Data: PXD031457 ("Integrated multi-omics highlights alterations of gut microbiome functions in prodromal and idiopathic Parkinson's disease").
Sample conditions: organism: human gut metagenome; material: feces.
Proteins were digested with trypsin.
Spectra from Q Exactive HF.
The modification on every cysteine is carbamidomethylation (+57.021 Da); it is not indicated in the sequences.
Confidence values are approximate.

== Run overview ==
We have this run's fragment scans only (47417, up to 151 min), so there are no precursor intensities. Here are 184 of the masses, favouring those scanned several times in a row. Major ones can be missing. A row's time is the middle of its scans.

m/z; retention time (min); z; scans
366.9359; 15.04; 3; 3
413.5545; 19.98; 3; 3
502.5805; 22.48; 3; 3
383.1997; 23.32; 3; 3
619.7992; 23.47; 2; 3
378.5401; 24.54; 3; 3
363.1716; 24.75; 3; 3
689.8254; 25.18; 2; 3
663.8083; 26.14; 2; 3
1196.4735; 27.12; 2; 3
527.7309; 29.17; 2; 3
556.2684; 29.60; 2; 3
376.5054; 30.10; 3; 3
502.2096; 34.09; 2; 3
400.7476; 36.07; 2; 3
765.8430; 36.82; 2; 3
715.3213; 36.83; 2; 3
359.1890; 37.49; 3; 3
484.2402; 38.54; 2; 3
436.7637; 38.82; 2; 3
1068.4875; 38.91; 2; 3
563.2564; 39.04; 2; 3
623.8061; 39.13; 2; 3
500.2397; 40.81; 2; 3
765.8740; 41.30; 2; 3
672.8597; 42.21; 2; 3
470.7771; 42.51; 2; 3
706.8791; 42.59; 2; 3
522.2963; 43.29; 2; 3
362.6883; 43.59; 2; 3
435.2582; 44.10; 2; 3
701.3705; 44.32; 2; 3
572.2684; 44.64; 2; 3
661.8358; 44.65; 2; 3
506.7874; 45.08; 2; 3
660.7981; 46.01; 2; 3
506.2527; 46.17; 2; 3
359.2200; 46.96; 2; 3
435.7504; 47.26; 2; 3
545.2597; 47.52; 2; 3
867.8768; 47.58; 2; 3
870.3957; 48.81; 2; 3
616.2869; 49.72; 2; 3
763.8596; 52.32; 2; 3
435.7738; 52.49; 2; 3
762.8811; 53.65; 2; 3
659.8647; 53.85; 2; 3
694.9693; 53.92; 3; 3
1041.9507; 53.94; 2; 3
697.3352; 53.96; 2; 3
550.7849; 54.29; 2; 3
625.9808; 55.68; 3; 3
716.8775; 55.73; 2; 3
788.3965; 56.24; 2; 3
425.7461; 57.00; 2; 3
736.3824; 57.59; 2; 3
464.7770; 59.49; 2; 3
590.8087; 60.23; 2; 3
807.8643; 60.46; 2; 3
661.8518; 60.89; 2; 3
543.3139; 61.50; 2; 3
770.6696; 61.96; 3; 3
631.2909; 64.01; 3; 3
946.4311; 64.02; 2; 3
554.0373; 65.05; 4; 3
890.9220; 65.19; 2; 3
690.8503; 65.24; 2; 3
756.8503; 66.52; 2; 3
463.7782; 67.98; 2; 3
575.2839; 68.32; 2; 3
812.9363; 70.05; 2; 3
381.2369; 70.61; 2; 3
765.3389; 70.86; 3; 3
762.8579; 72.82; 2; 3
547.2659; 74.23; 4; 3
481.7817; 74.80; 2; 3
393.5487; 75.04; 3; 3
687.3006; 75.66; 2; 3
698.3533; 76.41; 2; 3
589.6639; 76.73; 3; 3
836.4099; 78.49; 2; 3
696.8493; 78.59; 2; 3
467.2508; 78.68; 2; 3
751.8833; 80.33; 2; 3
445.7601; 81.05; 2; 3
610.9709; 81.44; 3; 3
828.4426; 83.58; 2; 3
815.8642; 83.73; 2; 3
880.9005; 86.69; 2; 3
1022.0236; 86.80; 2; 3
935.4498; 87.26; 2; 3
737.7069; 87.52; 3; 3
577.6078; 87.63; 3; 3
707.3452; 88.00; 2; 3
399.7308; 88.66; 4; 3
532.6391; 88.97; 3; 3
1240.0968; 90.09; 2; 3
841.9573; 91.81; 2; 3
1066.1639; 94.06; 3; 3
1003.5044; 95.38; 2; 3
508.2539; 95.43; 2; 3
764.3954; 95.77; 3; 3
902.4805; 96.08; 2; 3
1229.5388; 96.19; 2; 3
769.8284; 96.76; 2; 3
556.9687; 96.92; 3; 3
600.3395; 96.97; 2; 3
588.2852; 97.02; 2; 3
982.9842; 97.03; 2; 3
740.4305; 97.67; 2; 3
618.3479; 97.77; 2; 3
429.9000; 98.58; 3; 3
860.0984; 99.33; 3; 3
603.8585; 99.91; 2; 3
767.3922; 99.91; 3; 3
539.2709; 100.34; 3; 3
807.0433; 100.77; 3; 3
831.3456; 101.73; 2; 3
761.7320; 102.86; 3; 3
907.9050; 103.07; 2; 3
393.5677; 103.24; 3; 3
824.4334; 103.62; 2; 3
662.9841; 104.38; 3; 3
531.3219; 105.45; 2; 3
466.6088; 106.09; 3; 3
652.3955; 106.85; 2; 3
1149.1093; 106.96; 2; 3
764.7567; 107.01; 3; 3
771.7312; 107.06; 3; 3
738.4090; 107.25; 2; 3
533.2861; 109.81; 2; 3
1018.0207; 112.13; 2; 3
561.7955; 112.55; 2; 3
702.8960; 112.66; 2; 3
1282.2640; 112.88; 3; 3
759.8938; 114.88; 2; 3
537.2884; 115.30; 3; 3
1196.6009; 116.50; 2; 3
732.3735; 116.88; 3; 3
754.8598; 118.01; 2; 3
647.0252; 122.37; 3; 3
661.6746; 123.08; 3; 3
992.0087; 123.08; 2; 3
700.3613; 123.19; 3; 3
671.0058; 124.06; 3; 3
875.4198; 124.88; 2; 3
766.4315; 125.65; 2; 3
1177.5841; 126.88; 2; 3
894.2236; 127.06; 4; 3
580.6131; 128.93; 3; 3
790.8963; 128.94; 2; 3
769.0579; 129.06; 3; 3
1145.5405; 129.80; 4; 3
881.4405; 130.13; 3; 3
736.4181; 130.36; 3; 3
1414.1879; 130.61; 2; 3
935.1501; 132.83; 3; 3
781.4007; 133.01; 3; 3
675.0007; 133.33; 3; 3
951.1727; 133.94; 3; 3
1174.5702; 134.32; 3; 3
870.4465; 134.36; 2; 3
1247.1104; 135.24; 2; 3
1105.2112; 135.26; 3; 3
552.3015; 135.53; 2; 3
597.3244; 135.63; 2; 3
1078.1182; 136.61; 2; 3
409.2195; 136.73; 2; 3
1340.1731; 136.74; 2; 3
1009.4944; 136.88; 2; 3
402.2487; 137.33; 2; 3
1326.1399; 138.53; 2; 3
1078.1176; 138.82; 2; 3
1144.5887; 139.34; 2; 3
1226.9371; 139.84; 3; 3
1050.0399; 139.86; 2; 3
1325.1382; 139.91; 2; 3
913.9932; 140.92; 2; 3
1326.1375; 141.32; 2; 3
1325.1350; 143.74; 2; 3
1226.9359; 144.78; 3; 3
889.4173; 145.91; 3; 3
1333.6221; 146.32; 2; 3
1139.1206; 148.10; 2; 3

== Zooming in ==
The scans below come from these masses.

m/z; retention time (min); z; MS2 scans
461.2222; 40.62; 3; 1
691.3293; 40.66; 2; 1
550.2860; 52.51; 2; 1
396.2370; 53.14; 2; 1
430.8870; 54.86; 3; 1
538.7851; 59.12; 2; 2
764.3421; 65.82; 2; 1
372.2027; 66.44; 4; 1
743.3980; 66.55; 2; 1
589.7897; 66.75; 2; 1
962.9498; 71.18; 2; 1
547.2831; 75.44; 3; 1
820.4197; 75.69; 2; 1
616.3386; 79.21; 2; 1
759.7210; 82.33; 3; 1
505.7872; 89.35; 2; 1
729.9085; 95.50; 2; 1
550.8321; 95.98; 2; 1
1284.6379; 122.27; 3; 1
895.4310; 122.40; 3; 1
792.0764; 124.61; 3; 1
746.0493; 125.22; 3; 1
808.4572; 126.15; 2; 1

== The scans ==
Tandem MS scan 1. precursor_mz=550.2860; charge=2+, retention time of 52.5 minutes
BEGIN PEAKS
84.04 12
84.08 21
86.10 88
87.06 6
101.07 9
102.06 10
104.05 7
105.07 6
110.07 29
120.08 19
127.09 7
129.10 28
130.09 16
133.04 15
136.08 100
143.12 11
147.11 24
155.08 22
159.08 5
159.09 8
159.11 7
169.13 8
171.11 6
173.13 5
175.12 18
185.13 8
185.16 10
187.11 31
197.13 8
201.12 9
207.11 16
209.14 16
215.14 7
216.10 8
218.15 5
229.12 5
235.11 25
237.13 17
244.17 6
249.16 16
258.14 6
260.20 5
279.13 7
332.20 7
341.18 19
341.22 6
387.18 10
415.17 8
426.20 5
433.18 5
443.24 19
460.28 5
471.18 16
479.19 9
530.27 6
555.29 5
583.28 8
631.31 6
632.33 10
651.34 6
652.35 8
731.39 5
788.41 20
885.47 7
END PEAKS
Best hit: DVPGVGDEALK
ID confidence: 99%
Ions assigned: {"147.11": "y1", "260.20": "y2", "460.28": "y4", "632.33": "y6", "731.39": "y7", "788.41": "y8", "885.47": "y9", "443.24": "y9²⁺", "129.10": "y1-H2O", "130.09": "y1-NH3", "187.11": "a2", "426.20": "internal PGVGD", "84.04": "imm(E-H2O)", "84.08": "imm(K-NH3)", "86.10": "imm(L/I)", "102.06": "imm(E)"}

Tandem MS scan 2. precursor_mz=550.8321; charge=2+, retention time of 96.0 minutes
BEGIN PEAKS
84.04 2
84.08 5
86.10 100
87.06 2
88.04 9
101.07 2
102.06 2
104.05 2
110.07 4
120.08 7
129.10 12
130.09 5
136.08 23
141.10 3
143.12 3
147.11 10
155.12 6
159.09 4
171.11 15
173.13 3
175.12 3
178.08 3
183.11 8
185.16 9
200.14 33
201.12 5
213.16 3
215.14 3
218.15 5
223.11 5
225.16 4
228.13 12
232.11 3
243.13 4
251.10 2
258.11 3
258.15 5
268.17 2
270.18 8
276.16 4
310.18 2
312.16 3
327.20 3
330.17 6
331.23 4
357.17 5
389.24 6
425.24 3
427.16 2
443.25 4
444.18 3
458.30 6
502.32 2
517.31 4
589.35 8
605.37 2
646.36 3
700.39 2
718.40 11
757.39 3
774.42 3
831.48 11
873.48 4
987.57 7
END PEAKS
Best hit: IGVIESLLEK
ID confidence: 99%
Ions assigned: {"147.11": "y1", "276.16": "y2", "389.24": "y3", "502.32": "y4", "589.35": "y5", "718.40": "y6", "831.48": "y7", "987.57": "y9", "171.11": "b2", "270.18": "b3", "129.10": "y1-H2O", "130.09": "y1-NH3", "258.15": "y2-H2O", "700.39": "y6-H2O", "143.12": "a2", "173.13": "internal SL-CO", "183.11": "internal SL-H2O", "185.16": "internal VI-CO", "201.12": "internal SL", "213.16": "internal VI", "215.14": "internal IE-CO", "243.13": "internal IE", "312.16": "internal IES-H2O", "330.17": "internal IES", "443.25": "internal IESL", "84.04": "imm(E-H2O)", "84.08": "imm(K-NH3)", "86.10": "imm(L/I)", "102.06": "imm(E)"}
Probably co-isolated: NLVQEWLAK (2+), giving y2 218.15, b2 228.13, b3 327.20, y3 331.23, y4 517.31, y5 646.36, y6 774.42, y7 873.48

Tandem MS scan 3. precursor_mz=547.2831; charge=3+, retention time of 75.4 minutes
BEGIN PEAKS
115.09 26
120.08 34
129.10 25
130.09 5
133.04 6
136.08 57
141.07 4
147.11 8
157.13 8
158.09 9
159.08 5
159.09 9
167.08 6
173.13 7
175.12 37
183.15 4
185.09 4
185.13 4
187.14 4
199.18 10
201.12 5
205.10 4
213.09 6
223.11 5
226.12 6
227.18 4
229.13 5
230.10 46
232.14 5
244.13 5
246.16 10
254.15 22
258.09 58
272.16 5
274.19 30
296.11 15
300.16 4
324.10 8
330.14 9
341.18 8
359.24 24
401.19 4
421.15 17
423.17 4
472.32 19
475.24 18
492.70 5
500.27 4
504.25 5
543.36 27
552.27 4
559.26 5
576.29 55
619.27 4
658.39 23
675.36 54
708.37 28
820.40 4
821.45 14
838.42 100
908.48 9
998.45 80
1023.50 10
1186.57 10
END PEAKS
Best hit: LPDKYDSYDALIAR
ID confidence: 99%
Ions assigned: {"175.12": "y1", "246.16": "y2", "359.24": "y3", "472.32": "y4", "543.36": "y5", "658.39": "y6", "821.45": "y7", "908.48": "y8", "1023.50": "y9", "1186.57": "y10", "158.09": "y1-NH3", "229.13": "y2-NH3", "401.19": "b7-H2O²⁺", "183.15": "a2", "300.16": "internal DAL", "341.18": "internal PDK", "619.27": "internal PDKYD", "136.08": "imm(Y)"}

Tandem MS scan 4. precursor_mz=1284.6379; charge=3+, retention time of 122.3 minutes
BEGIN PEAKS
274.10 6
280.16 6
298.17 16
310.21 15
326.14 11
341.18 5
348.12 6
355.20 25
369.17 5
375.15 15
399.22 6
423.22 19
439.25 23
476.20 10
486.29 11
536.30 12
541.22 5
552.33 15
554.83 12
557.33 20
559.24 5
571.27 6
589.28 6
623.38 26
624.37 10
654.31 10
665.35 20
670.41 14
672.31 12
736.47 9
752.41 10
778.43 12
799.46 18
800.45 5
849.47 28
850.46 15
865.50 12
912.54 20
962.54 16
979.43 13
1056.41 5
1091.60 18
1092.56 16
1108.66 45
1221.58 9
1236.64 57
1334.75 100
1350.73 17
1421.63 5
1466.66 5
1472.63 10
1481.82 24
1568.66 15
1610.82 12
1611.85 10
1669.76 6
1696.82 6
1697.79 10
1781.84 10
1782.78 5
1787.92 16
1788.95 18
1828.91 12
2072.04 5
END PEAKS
Best hit: ITTTGDTICDEQHPVILESMEFPEPVIELAIEPK
ID confidence: 90%
Ions assigned: {"486.29": "y4", "557.33": "y5", "670.41": "y6", "799.46": "y7", "912.54": "y8", "1108.66": "y10", "554.83": "y10²⁺", "1334.75": "y12", "1481.82": "y13", "589.28": "b6", "1472.63": "b13", "1781.84": "b16", "355.20": "y3-H2O", "298.17": "b3-H2O", "399.22": "b4-H2O", "571.27": "b6-H2O", "672.31": "b7-H2O", "274.10": "internal TGD", "310.21": "internal PVI", "348.12": "internal ESM", "375.15": "internal TTGD", "423.22": "internal PEPV", "439.25": "internal EPVI", "536.30": "internal PEPVI", "623.38": "internal PVIELA", "665.35": "internal PEPVIE"}

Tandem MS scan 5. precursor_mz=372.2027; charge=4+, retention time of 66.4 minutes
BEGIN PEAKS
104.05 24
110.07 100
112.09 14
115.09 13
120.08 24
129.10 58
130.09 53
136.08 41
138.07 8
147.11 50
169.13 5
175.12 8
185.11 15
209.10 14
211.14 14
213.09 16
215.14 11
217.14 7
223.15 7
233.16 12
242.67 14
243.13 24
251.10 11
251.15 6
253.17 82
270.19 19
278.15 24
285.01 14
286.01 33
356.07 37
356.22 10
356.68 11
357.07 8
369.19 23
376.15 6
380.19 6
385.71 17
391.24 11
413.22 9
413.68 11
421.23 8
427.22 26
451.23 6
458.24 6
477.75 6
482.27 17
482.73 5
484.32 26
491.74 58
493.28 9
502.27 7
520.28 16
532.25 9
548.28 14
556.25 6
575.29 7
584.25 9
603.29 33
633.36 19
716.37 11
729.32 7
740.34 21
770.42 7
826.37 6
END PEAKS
Best hit: IRPDYAHIELMK
ID confidence: 99%
Ions assigned: {"147.11": "y1", "278.15": "y2", "391.24": "y3", "520.28": "y4", "633.36": "y5", "770.42": "y6", "385.71": "y6²⁺", "421.23": "y7²⁺", "458.24": "y11³⁺", "270.19": "b2", "482.27": "b4", "716.37": "b6", "427.22": "b7²⁺", "548.28": "b9²⁺", "129.10": "y1-H2O", "130.09": "y1-NH3", "502.27": "y4-H2O", "253.17": "b2-NH3", "175.12": "b3-H2O²⁺", "209.10": "internal AH", "213.09": "internal PD", "215.14": "internal IE-CO", "223.15": "internal HI-CO", "243.13": "internal IE", "251.15": "internal HI", "356.22": "internal IEL", "369.19": "internal RPD", "376.15": "internal PDY", "380.19": "internal HIE", "451.23": "internal AHIE", "493.28": "internal HIEL", "532.25": "internal RPDY", "584.25": "internal PDYAH", "104.05": "imm(M)", "110.07": "imm(H)", "112.09": "imm(R-NH3)", "136.08": "imm(Y)"}

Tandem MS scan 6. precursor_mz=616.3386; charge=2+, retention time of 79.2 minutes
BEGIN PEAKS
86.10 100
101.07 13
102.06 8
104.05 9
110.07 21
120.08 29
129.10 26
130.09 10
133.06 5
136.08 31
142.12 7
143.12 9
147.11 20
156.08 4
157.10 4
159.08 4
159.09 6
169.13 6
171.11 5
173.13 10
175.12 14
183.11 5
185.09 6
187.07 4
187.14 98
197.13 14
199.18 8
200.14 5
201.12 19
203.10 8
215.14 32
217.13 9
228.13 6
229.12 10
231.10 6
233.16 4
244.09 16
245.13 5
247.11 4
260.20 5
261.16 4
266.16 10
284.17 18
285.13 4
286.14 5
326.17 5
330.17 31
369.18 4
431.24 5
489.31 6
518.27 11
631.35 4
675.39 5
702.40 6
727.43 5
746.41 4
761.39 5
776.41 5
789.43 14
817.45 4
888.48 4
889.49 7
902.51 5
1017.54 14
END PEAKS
Best hit: TLDISAISFHK
ID confidence: 99%
Ions assigned: {"147.11": "y1", "284.17": "y2", "431.24": "y3", "518.27": "y4", "631.35": "y5", "702.40": "y6", "789.43": "y7", "902.51": "y8", "1017.54": "y9", "215.14": "b2", "330.17": "b3", "129.10": "y1-H2O", "130.09": "y1-NH3", "266.16": "y2-H2O", "197.13": "b2-H2O", "187.14": "a2", "159.08": "internal SA", "173.13": "internal IS-CO", "183.11": "internal IS-H2O", "201.12": "internal IS", "229.12": "internal LD", "285.13": "internal FH", "86.10": "imm(L/I)", "110.07": "imm(H)", "120.08": "imm(F)"}

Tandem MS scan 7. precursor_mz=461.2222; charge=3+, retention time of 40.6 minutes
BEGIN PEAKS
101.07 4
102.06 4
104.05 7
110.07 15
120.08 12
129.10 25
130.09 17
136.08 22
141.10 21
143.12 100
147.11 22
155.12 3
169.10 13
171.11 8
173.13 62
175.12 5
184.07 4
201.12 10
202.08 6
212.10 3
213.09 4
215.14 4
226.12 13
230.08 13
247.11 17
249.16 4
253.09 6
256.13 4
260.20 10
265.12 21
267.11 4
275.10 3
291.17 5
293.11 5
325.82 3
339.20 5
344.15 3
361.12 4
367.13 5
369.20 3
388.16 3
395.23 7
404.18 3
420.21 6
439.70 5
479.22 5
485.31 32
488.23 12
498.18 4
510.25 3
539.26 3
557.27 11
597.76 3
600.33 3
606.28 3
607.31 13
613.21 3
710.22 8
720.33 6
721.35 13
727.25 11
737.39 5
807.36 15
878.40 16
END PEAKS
Best hit: GINDMNHDPQLK
ID confidence: 95%
Ions assigned: {"147.11": "y1", "260.20": "y2", "485.31": "y4", "600.33": "y5", "737.39": "y6", "369.20": "y6²⁺", "606.28": "y10²⁺", "171.11": "b2", "129.10": "y1-H2O", "130.09": "y1-NH3", "597.76": "y10-NH3²⁺", "143.12": "a2", "339.20": "internal PQL", "361.12": "internal NDM", "367.13": "internal NHD", "498.18": "internal DMNH", "101.07": "imm(Q)", "104.05": "imm(M)", "110.07": "imm(H)"}
Probably co-isolated: EYLPASYHEGSK (3+), giving y3 291.17, b2 293.11, y4 420.21, y5 557.27, y6 720.33, y7 807.36, y8 878.40

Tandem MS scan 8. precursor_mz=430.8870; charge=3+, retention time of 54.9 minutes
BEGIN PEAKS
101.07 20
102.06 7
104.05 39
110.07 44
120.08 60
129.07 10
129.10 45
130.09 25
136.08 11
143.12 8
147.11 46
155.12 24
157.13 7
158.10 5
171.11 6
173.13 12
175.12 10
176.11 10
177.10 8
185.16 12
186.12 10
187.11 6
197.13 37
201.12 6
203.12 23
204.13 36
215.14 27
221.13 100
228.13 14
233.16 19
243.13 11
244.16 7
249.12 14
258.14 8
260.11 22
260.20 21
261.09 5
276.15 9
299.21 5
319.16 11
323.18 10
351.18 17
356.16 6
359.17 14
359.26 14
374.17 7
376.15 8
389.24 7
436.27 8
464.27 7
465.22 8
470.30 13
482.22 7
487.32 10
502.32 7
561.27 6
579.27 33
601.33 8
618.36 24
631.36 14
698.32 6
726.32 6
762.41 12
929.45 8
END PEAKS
Best hit: TFIGGVHPYDGK
ID confidence: 99%
Ions assigned: {"147.11": "y1", "204.13": "y2", "319.16": "y3", "482.22": "y4", "579.27": "y5", "929.45": "y9", "249.12": "b2", "129.10": "y1-H2O", "130.09": "y1-NH3", "186.12": "y2-H2O", "187.11": "y2-NH3", "561.27": "y5-H2O", "698.32": "y6-H2O", "221.13": "a2", "228.13": "internal IGG", "351.18": "internal GGVH", "376.15": "internal PYD", "110.07": "imm(H)", "120.08": "imm(F)", "136.08": "imm(Y)"}

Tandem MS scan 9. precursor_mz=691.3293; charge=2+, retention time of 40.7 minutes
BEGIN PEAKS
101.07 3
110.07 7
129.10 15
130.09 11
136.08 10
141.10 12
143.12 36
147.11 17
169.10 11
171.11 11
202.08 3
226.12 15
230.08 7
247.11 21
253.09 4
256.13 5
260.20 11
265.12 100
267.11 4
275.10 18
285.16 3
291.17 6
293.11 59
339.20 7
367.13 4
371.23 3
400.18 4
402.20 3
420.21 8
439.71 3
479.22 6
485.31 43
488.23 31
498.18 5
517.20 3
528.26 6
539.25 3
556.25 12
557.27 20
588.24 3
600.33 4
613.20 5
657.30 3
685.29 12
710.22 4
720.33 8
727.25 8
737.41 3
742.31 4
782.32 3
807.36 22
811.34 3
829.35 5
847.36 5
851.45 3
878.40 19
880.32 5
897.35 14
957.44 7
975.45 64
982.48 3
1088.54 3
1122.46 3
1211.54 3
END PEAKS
Same neutral mass as scan 7, at another charge and at about the same time. Recurring here: scan 7's b2, y1, y2, y4 and y5.
Best hit: GINDMNHDPQLK
ID confidence: 99%
Ions assigned: {"147.11": "y1", "260.20": "y2", "485.31": "y4", "600.33": "y5", "982.48": "y8", "1211.54": "y10", "171.11": "b2", "285.16": "b3", "400.18": "b4", "782.32": "b7", "897.35": "b8", "1122.46": "b10", "129.10": "y1-H2O", "130.09": "y1-NH3", "371.23": "y3-NH3", "880.32": "b8-NH3", "143.12": "a2", "339.20": "internal PQL", "367.13": "internal NHD", "498.18": "internal DMNH", "101.07": "imm(Q)", "110.07": "imm(H)"}
Probably co-isolated: EYLPASYHEGSK (2+), giving y3 291.17, b2 293.11, y4 420.21, y5 557.27, y6 720.33, y7 807.36, y8 878.40, y9 975.45

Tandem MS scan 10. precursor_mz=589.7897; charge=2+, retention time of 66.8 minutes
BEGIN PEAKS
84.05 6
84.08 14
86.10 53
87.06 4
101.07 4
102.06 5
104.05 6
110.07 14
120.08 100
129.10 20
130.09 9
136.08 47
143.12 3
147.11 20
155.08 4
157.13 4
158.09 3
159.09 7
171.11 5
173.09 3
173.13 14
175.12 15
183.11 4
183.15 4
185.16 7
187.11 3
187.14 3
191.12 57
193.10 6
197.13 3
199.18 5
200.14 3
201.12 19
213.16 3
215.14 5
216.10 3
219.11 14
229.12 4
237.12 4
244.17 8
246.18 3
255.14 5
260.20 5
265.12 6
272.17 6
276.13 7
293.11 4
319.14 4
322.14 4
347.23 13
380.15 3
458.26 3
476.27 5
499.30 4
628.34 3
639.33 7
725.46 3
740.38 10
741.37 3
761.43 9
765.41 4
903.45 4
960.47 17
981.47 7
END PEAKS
Best hit: AFGYTYESLK
ID confidence: 99%
Ions assigned: {"147.11": "y1", "260.20": "y2", "347.23": "y3", "476.27": "y4", "639.33": "y5", "740.38": "y6", "903.45": "y7", "960.47": "y8", "219.11": "b2", "276.13": "b3", "129.10": "y1-H2O", "130.09": "y1-NH3", "458.26": "y4-H2O", "191.12": "a2", "173.13": "internal SL-CO", "183.11": "internal SL-H2O", "201.12": "internal SL", "237.12": "internal YT-CO", "265.12": "internal YT", "293.11": "internal YE", "322.14": "internal GYT", "380.15": "internal YES", "84.05": "imm(E-H2O)", "84.08": "imm(K-NH3)", "86.10": "imm(L/I)", "102.06": "imm(E)", "120.08": "imm(F)", "136.08": "imm(Y)"}

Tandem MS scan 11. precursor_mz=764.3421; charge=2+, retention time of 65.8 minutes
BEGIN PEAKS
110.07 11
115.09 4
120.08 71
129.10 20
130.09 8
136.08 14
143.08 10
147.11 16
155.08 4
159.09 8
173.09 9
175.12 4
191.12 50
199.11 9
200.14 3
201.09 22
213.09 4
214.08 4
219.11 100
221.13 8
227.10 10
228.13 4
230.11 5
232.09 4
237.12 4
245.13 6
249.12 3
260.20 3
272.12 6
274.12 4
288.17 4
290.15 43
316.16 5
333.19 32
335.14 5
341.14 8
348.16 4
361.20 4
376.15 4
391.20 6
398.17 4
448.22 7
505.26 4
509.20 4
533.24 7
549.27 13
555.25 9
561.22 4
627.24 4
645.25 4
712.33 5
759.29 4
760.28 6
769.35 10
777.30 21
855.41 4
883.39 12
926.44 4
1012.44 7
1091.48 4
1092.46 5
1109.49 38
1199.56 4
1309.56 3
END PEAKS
Best hit: FAAEPENGYTDWK
ID confidence: 99%
Ions assigned: {"147.11": "y1", "333.19": "y2", "448.22": "y3", "549.27": "y4", "712.33": "y5", "769.35": "y6", "883.39": "y7", "1012.44": "y8", "1109.49": "y9", "555.25": "y9²⁺", "1309.56": "y11", "219.11": "b2", "290.15": "b3", "129.10": "y1-H2O", "130.09": "y1-NH3", "316.16": "y2-NH3", "1091.48": "y9-H2O", "1092.46": "y9-NH3", "191.12": "a2", "115.09": "internal AA-CO", "143.08": "internal AA", "173.09": "internal AE-CO", "199.11": "internal EP-CO", "201.09": "internal AE", "227.10": "internal EP", "272.12": "internal AAE", "335.14": "internal NGY", "341.14": "internal PEN", "398.17": "internal PENG", "120.08": "imm(F)", "136.08": "imm(Y)", "159.09": "imm(W)"}

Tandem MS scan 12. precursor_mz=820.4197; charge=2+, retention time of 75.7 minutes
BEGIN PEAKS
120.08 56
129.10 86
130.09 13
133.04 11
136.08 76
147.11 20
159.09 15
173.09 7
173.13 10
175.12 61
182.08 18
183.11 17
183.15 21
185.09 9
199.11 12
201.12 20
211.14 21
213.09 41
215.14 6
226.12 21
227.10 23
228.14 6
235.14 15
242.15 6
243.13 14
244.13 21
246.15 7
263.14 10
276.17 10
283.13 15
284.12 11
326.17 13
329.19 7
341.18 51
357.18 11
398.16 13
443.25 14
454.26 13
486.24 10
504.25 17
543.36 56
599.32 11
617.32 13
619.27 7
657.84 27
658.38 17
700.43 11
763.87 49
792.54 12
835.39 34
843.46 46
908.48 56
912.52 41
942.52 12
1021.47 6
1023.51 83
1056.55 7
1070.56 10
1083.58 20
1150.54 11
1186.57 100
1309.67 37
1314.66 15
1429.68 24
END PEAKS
Same neutral mass as scan 3, at another charge and at about the same time. Shared peaks include that scan's y1, y2, y5, y6, y8, y9 and y10.
Best hit: LPDKYDSYDALIAR
ID confidence: 99%
Ions assigned: {"175.12": "y1", "246.15": "y2", "543.36": "y5", "658.38": "y6", "908.48": "y8", "1023.51": "y9", "1186.57": "y10", "1314.66": "y11", "657.84": "y11²⁺", "1429.68": "y12", "763.87": "y13²⁺", "211.14": "b2", "326.17": "b3", "454.26": "b4", "617.32": "b5", "599.32": "b5-H2O", "183.15": "a2", "185.09": "internal PD-CO", "213.09": "internal PD", "244.13": "internal DK", "341.18": "internal PDK", "619.27": "internal PDKYD", "136.08": "imm(Y)"}

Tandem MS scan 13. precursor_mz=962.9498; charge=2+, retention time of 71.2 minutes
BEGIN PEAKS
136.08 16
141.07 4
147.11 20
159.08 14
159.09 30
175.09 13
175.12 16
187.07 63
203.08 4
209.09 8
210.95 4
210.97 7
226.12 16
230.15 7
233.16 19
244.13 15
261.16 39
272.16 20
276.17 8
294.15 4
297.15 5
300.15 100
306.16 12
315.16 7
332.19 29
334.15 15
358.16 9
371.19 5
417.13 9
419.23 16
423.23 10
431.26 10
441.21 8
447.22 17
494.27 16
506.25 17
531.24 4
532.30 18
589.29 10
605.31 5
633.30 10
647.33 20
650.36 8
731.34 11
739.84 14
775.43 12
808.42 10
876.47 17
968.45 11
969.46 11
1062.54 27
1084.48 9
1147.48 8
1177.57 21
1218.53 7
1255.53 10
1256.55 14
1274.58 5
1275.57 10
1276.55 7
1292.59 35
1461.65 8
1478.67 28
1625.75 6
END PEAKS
Best hit: GELFWDN(deam)GETKDTVANK
ID confidence: 99%
Ions assigned: {"147.11": "y1", "261.16": "y2", "332.19": "y3", "431.26": "y4", "532.30": "y5", "647.33": "y6", "775.43": "y7", "876.47": "y8", "1062.54": "y10", "1177.57": "y11", "589.29": "y11²⁺", "1292.59": "y12", "1478.67": "y13", "739.84": "y13²⁺", "1625.75": "y14", "187.07": "b2", "300.15": "b3", "447.22": "b4", "633.30": "b5", "244.13": "y2-NH3", "315.16": "y3-NH3", "1274.58": "y12-H2O", "1275.57": "y12-NH3", "1461.65": "y13-NH3", "731.34": "y13-NH3²⁺", "159.08": "a2", "272.16": "a3", "419.23": "a4", "605.31": "a5", "230.15": "internal TK", "306.16": "internal FW-CO", "334.15": "internal FW", "159.09": "imm(W)"}

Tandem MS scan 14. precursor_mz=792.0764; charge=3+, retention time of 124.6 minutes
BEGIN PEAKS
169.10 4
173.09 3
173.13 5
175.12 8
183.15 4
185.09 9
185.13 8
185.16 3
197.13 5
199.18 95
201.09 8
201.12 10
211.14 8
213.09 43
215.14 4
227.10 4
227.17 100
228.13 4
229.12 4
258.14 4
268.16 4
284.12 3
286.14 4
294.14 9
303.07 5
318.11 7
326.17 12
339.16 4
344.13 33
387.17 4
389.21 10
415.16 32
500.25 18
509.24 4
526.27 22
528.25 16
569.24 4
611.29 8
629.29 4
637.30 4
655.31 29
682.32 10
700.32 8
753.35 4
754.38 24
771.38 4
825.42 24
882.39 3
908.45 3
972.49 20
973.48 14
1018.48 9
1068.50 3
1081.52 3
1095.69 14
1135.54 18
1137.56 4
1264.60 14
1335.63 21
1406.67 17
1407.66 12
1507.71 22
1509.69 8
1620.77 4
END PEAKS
Best hit: LLIPDMALTAAEYFAVEHNQK
ID confidence: 99%
Ions assigned: {"389.21": "y3", "526.27": "y4", "655.31": "y5", "754.38": "y6", "825.42": "y7", "972.49": "y8", "1135.54": "y9", "1264.60": "y10", "1335.63": "y11", "1406.67": "y12", "1507.71": "y13", "227.17": "b2", "258.14": "y2-NH3", "509.24": "y4-NH3", "637.30": "y5-H2O", "199.18": "a2", "173.09": "internal TA", "183.15": "internal IP-CO", "185.09": "internal PD-CO", "185.13": "internal AL", "197.13": "internal LT-H2O", "201.09": "internal AE", "201.12": "internal VE-CO", "211.14": "internal IP", "213.09": "internal PD", "215.14": "internal LT", "229.12": "internal VE", "318.11": "internal DMA", "326.17": "internal IPD", "344.13": "internal PDM", "415.16": "internal PDMA", "528.25": "internal PDMAL"}

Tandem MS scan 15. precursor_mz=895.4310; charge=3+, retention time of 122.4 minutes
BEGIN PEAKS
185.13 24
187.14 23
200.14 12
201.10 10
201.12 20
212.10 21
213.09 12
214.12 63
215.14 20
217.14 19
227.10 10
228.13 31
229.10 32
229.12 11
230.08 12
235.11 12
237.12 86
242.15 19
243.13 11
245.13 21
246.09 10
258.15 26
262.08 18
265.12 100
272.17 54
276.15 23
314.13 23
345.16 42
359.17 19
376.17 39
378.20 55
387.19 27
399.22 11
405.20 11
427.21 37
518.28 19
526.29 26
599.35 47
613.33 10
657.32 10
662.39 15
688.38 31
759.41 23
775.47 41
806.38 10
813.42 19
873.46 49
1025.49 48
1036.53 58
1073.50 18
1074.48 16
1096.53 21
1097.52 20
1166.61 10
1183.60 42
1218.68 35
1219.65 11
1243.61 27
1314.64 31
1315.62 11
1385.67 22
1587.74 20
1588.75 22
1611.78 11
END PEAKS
Best hit: TYLAPMFYSPCGLFYNAGLLEEK
ID confidence: 99%
Ions assigned: {"276.15": "y2", "405.20": "y3", "518.28": "y4", "688.38": "y6", "759.41": "y7", "873.46": "y8", "1036.53": "y9", "1183.60": "y10", "265.12": "b2", "378.20": "b3", "1074.48": "b9", "258.15": "y2-H2O", "387.19": "y3-H2O", "806.38": "b7-H2O", "237.12": "a2", "242.15": "internal AGL", "376.17": "internal PMF"}

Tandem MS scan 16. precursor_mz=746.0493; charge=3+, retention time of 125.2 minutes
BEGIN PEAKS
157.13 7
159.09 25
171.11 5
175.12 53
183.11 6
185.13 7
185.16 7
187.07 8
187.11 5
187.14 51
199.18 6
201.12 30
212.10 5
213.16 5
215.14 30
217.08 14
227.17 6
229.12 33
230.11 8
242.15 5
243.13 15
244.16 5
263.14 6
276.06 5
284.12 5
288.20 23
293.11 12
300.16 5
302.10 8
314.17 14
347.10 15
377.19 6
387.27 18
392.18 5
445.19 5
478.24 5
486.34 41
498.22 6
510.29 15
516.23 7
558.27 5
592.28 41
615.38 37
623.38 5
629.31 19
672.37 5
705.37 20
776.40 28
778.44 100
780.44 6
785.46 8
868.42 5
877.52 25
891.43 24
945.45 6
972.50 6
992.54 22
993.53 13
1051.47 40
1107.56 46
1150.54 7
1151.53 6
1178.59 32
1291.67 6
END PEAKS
Best hit: LDLDTASTQLADDVYEVVLR
ID confidence: 99%
Ions assigned: {"175.12": "y1", "288.20": "y2", "387.27": "y3", "486.34": "y4", "615.38": "y5", "778.44": "y6", "877.52": "y7", "992.54": "y8", "1107.56": "y9", "1178.59": "y10", "1291.67": "y11", "229.12": "b2", "558.27": "b5", "629.31": "b6", "945.45": "b9", "201.12": "a2", "157.13": "internal LA-CO", "185.13": "internal LA", "185.16": "internal VL-CO", "187.07": "internal AD", "212.10": "internal TQ-H2O", "213.16": "internal VL", "217.08": "internal DT", "230.11": "internal TQ", "242.15": "internal QL", "263.14": "internal VY", "293.11": "internal YE", "300.16": "internal LAD", "302.10": "internal ADD", "392.18": "internal VYE", "445.19": "internal DLDT"}

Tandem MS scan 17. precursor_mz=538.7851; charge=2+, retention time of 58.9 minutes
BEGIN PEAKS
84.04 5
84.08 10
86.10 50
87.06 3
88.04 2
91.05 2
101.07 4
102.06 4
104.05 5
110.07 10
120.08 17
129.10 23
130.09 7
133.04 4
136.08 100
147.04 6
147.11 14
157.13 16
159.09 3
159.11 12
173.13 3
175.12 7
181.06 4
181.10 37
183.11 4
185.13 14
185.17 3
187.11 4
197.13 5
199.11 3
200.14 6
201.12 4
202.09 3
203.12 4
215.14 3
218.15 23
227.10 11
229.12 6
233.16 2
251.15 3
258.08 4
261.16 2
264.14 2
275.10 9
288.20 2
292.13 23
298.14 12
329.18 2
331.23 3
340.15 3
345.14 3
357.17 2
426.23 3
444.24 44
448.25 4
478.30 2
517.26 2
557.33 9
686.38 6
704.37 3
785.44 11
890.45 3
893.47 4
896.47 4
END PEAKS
Best hit: YQVELPEAK
ID confidence: 99%
Ions assigned: {"147.11": "y1", "218.15": "y2", "444.24": "y4", "557.33": "y5", "686.38": "y6", "785.44": "y7", "292.13": "b2", "129.10": "y1-H2O", "130.09": "y1-NH3", "200.14": "y2-H2O", "201.12": "y2-NH3", "329.18": "y3-H2O", "426.23": "y4-H2O", "896.47": "y8-NH3", "448.25": "y8-H2O²⁺", "275.10": "b2-NH3", "264.14": "a2", "199.11": "internal PE-CO", "227.10": "internal PE", "229.12": "internal VE", "298.14": "internal PEA", "357.17": "internal QVE", "84.04": "imm(E-H2O)", "84.08": "imm(K-NH3)", "86.10": "imm(L/I)", "101.07": "imm(Q)", "102.06": "imm(E)", "136.08": "imm(Y)"}

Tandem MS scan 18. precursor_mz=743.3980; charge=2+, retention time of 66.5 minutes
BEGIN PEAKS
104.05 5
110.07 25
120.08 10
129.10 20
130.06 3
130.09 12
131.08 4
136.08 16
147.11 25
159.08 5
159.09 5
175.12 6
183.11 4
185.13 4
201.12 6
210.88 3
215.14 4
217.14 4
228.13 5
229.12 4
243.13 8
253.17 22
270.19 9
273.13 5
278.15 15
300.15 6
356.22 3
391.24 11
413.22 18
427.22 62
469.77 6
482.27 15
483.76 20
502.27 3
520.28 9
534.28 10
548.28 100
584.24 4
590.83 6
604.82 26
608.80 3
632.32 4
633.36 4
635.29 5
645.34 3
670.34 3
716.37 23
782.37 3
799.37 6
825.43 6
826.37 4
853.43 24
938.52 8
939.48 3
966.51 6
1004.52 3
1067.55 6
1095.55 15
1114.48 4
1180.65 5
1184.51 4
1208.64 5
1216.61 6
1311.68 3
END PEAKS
Same neutral mass as scan 5, in a different charge state and at about the same time. Recurring here: scan 5's b6, b7²⁺, b9²⁺, y1, y2, y3, y4 and y5.
Best hit: IRPDYAHIELMK
ID confidence: 99%
Ions assigned: {"147.11": "y1", "278.15": "y2", "391.24": "y3", "520.28": "y4", "633.36": "y5", "1004.52": "y8", "1216.61": "y10", "608.80": "y10²⁺", "270.19": "b2", "482.27": "b4", "645.34": "b5", "716.37": "b6", "853.43": "b7", "427.22": "b7²⁺", "966.51": "b8", "483.76": "b8²⁺", "1095.55": "b9", "548.28": "b9²⁺", "1208.64": "b10", "604.82": "b10²⁺", "670.34": "b11²⁺", "129.10": "y1-H2O", "130.09": "y1-NH3", "502.27": "y4-H2O", "253.17": "b2-NH3", "825.43": "a7", "938.52": "a8", "215.14": "internal IE-CO", "243.13": "internal IE", "356.22": "internal IEL", "584.24": "internal PDYAH", "104.05": "imm(M)", "110.07": "imm(H)", "136.08": "imm(Y)"}

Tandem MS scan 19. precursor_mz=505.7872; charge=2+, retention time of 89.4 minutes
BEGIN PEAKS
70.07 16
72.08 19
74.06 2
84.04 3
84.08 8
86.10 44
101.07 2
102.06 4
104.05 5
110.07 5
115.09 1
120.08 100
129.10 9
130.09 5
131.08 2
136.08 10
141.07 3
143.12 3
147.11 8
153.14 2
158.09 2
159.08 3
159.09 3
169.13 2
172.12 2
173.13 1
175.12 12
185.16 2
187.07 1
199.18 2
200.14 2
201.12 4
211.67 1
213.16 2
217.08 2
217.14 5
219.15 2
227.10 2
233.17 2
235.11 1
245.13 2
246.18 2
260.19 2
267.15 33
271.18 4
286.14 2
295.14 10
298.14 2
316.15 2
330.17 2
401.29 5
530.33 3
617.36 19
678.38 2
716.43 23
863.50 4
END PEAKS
Best hit: FFVSEIIR
ID confidence: 99%
Ions assigned: {"175.12": "y1", "401.29": "y3", "530.33": "y4", "617.36": "y5", "716.43": "y6", "863.50": "y7", "295.14": "b2", "158.09": "y1-NH3", "271.18": "y2-NH3", "267.15": "a2", "217.08": "internal SE", "298.14": "internal VSE-H2O", "316.15": "internal VSE", "330.17": "internal SEI", "72.08": "imm(V)", "84.04": "imm(E-H2O)", "86.10": "imm(L/I)", "102.06": "imm(E)", "120.08": "imm(F)"}

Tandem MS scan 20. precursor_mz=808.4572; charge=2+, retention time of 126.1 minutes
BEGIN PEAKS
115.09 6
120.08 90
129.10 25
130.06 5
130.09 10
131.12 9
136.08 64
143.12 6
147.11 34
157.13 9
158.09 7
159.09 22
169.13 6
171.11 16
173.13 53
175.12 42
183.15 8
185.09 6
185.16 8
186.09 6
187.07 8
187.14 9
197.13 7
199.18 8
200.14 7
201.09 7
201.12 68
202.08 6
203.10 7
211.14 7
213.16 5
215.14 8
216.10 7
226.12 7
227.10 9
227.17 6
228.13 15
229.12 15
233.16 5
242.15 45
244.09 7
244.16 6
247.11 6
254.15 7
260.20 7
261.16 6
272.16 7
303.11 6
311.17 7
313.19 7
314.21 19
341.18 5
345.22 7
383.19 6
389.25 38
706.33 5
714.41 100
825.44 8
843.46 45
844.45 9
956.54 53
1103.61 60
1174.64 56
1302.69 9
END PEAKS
Best hit: SLLQAFLEPLDTLR
ID confidence: 99%
Ions assigned: {"175.12": "y1", "389.25": "y3", "714.41": "y6", "843.46": "y7", "956.54": "y8", "1103.61": "y9", "1174.64": "y10", "1302.69": "y11", "201.12": "b2", "314.21": "b3", "158.09": "y1-NH3", "825.44": "y7-H2O", "173.13": "a2", "183.15": "internal PL-CO", "187.14": "internal TL-CO", "197.13": "internal TL-H2O", "199.18": "internal LL-CO", "211.14": "internal PL", "215.14": "internal TL", "227.10": "internal EP", "227.17": "internal LL", "229.12": "internal LD", "233.16": "internal FL-CO", "242.15": "internal LQ", "261.16": "internal FL", "313.19": "internal LQA", "120.08": "imm(F)"}

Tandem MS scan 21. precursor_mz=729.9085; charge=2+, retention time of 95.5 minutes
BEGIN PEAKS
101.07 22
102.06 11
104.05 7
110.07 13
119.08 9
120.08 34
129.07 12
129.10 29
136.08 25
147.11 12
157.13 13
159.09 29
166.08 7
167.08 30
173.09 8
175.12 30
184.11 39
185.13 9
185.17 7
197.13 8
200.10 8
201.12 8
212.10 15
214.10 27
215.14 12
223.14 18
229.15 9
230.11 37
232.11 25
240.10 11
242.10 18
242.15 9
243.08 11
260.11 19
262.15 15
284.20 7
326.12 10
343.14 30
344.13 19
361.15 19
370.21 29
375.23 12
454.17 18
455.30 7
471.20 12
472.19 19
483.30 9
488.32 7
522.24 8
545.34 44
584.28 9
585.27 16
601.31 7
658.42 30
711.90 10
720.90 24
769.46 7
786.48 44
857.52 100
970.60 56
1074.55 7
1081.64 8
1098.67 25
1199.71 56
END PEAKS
Best hit: QMTQLAQLGLLSR
ID confidence: 99%
Ions assigned: {"175.12": "y1", "262.15": "y2", "375.23": "y3", "488.32": "y4", "545.34": "y5", "658.42": "y6", "786.48": "y7", "857.52": "y8", "970.60": "y9", "1098.67": "y10", "1199.71": "y11", "260.11": "b2", "361.15": "b3", "769.46": "y7-NH3", "1081.64": "y10-NH3", "242.10": "b2-H2O", "243.08": "b2-NH3", "343.14": "b3-H2O", "344.13": "b3-NH3", "471.20": "b4-H2O", "472.19": "b4-NH3", "584.28": "b5-H2O", "585.27": "b5-NH3", "101.07": "a1", "232.11": "a2", "720.90": "precursor-H2O²⁺", "157.13": "internal LA-CO", "185.13": "internal LA", "200.10": "internal AQ", "201.12": "internal LS", "212.10": "internal TQ-H2O", "230.11": "internal TQ", "242.15": "internal QL", "284.20": "internal LGL", "104.05": "imm(M)"}

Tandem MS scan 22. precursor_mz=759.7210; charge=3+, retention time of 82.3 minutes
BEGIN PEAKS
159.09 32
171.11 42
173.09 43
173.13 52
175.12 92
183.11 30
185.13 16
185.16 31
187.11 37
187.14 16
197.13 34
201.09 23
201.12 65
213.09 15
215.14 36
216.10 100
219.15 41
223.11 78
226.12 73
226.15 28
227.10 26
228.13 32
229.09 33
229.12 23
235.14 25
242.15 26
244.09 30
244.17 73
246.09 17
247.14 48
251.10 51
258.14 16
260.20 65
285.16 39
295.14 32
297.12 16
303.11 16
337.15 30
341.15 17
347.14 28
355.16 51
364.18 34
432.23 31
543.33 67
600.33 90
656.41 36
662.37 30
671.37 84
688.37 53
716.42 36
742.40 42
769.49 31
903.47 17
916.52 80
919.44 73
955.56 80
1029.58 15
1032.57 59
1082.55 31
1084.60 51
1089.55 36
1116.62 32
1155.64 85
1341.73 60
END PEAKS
Best hit: IGNNNEFFPGASISTKPQDLK
ID confidence: 90%
Ions assigned: {"260.20": "y2", "600.33": "y5", "916.52": "y8", "1029.58": "y9", "1116.62": "y10", "1341.73": "y13", "671.37": "y13²⁺", "1082.55": "y20²⁺", "171.11": "b2", "285.16": "b3", "662.37": "y13-H2O²⁺", "216.10": "internal GAS", "226.12": "internal PGA", "341.15": "internal PQD"}

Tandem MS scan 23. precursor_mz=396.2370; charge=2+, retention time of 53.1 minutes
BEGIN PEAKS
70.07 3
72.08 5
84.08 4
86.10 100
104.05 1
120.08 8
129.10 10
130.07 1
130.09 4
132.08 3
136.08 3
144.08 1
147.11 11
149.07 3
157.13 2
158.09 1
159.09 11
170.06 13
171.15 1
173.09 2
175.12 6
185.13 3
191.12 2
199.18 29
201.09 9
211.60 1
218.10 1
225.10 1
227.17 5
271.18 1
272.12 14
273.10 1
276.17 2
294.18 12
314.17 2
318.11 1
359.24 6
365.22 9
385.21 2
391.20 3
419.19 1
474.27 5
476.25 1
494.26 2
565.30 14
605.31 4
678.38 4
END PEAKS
Best hit: IIAEAFK
ID confidence: 99%
Ions assigned: {"147.11": "y1", "294.18": "y2", "365.22": "y3", "494.26": "y4", "565.30": "y5", "678.38": "y6", "227.17": "b2", "129.10": "y1-H2O", "130.09": "y1-NH3", "276.17": "y2-H2O", "476.25": "y4-H2O", "199.18": "a2", "157.13": "internal IA-CO", "173.09": "internal AE-CO", "185.13": "internal IA", "201.09": "internal AE", "272.12": "internal AEA", "314.17": "internal IAE", "385.21": "internal IAEA", "419.19": "internal AEAF", "84.08": "imm(K-NH3)", "86.10": "imm(L/I)", "120.08": "imm(F)"}

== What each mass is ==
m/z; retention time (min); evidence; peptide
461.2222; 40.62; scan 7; GINDMNHDPQLK
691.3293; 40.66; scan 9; GINDMNHDPQLK
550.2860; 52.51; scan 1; DVPGVGDEALK
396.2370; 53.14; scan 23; IIAEAFK
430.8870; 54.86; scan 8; TFIGGVHPYDGK
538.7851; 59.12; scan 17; YQVELPEAK
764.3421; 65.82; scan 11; FAAEPENGYTDWK
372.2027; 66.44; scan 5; IRPDYAHIELMK
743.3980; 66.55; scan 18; IRPDYAHIELMK
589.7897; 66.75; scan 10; AFGYTYESLK
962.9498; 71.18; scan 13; GELFWDN(deam)GETKDTVANK
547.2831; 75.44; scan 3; LPDKYDSYDALIAR
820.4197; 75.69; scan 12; LPDKYDSYDALIAR
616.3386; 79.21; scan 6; TLDISAISFHK
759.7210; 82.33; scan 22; IGNNNEFFPGASISTKPQDLK
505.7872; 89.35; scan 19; FFVSEIIR
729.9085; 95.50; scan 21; QMTQLAQLGLLSR
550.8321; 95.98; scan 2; IGVIESLLEK
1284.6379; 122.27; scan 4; ITTTGDTICDEQHPVILESMEFPEPVIELAIEPK
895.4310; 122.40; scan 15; TYLAPMFYSPCGLFYNAGLLEEK
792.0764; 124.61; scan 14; LLIPDMALTAAEYFAVEHNQK
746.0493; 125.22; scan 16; LDLDTASTQLADDVYEVVLR
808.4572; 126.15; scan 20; SLLQAFLEPLDTLR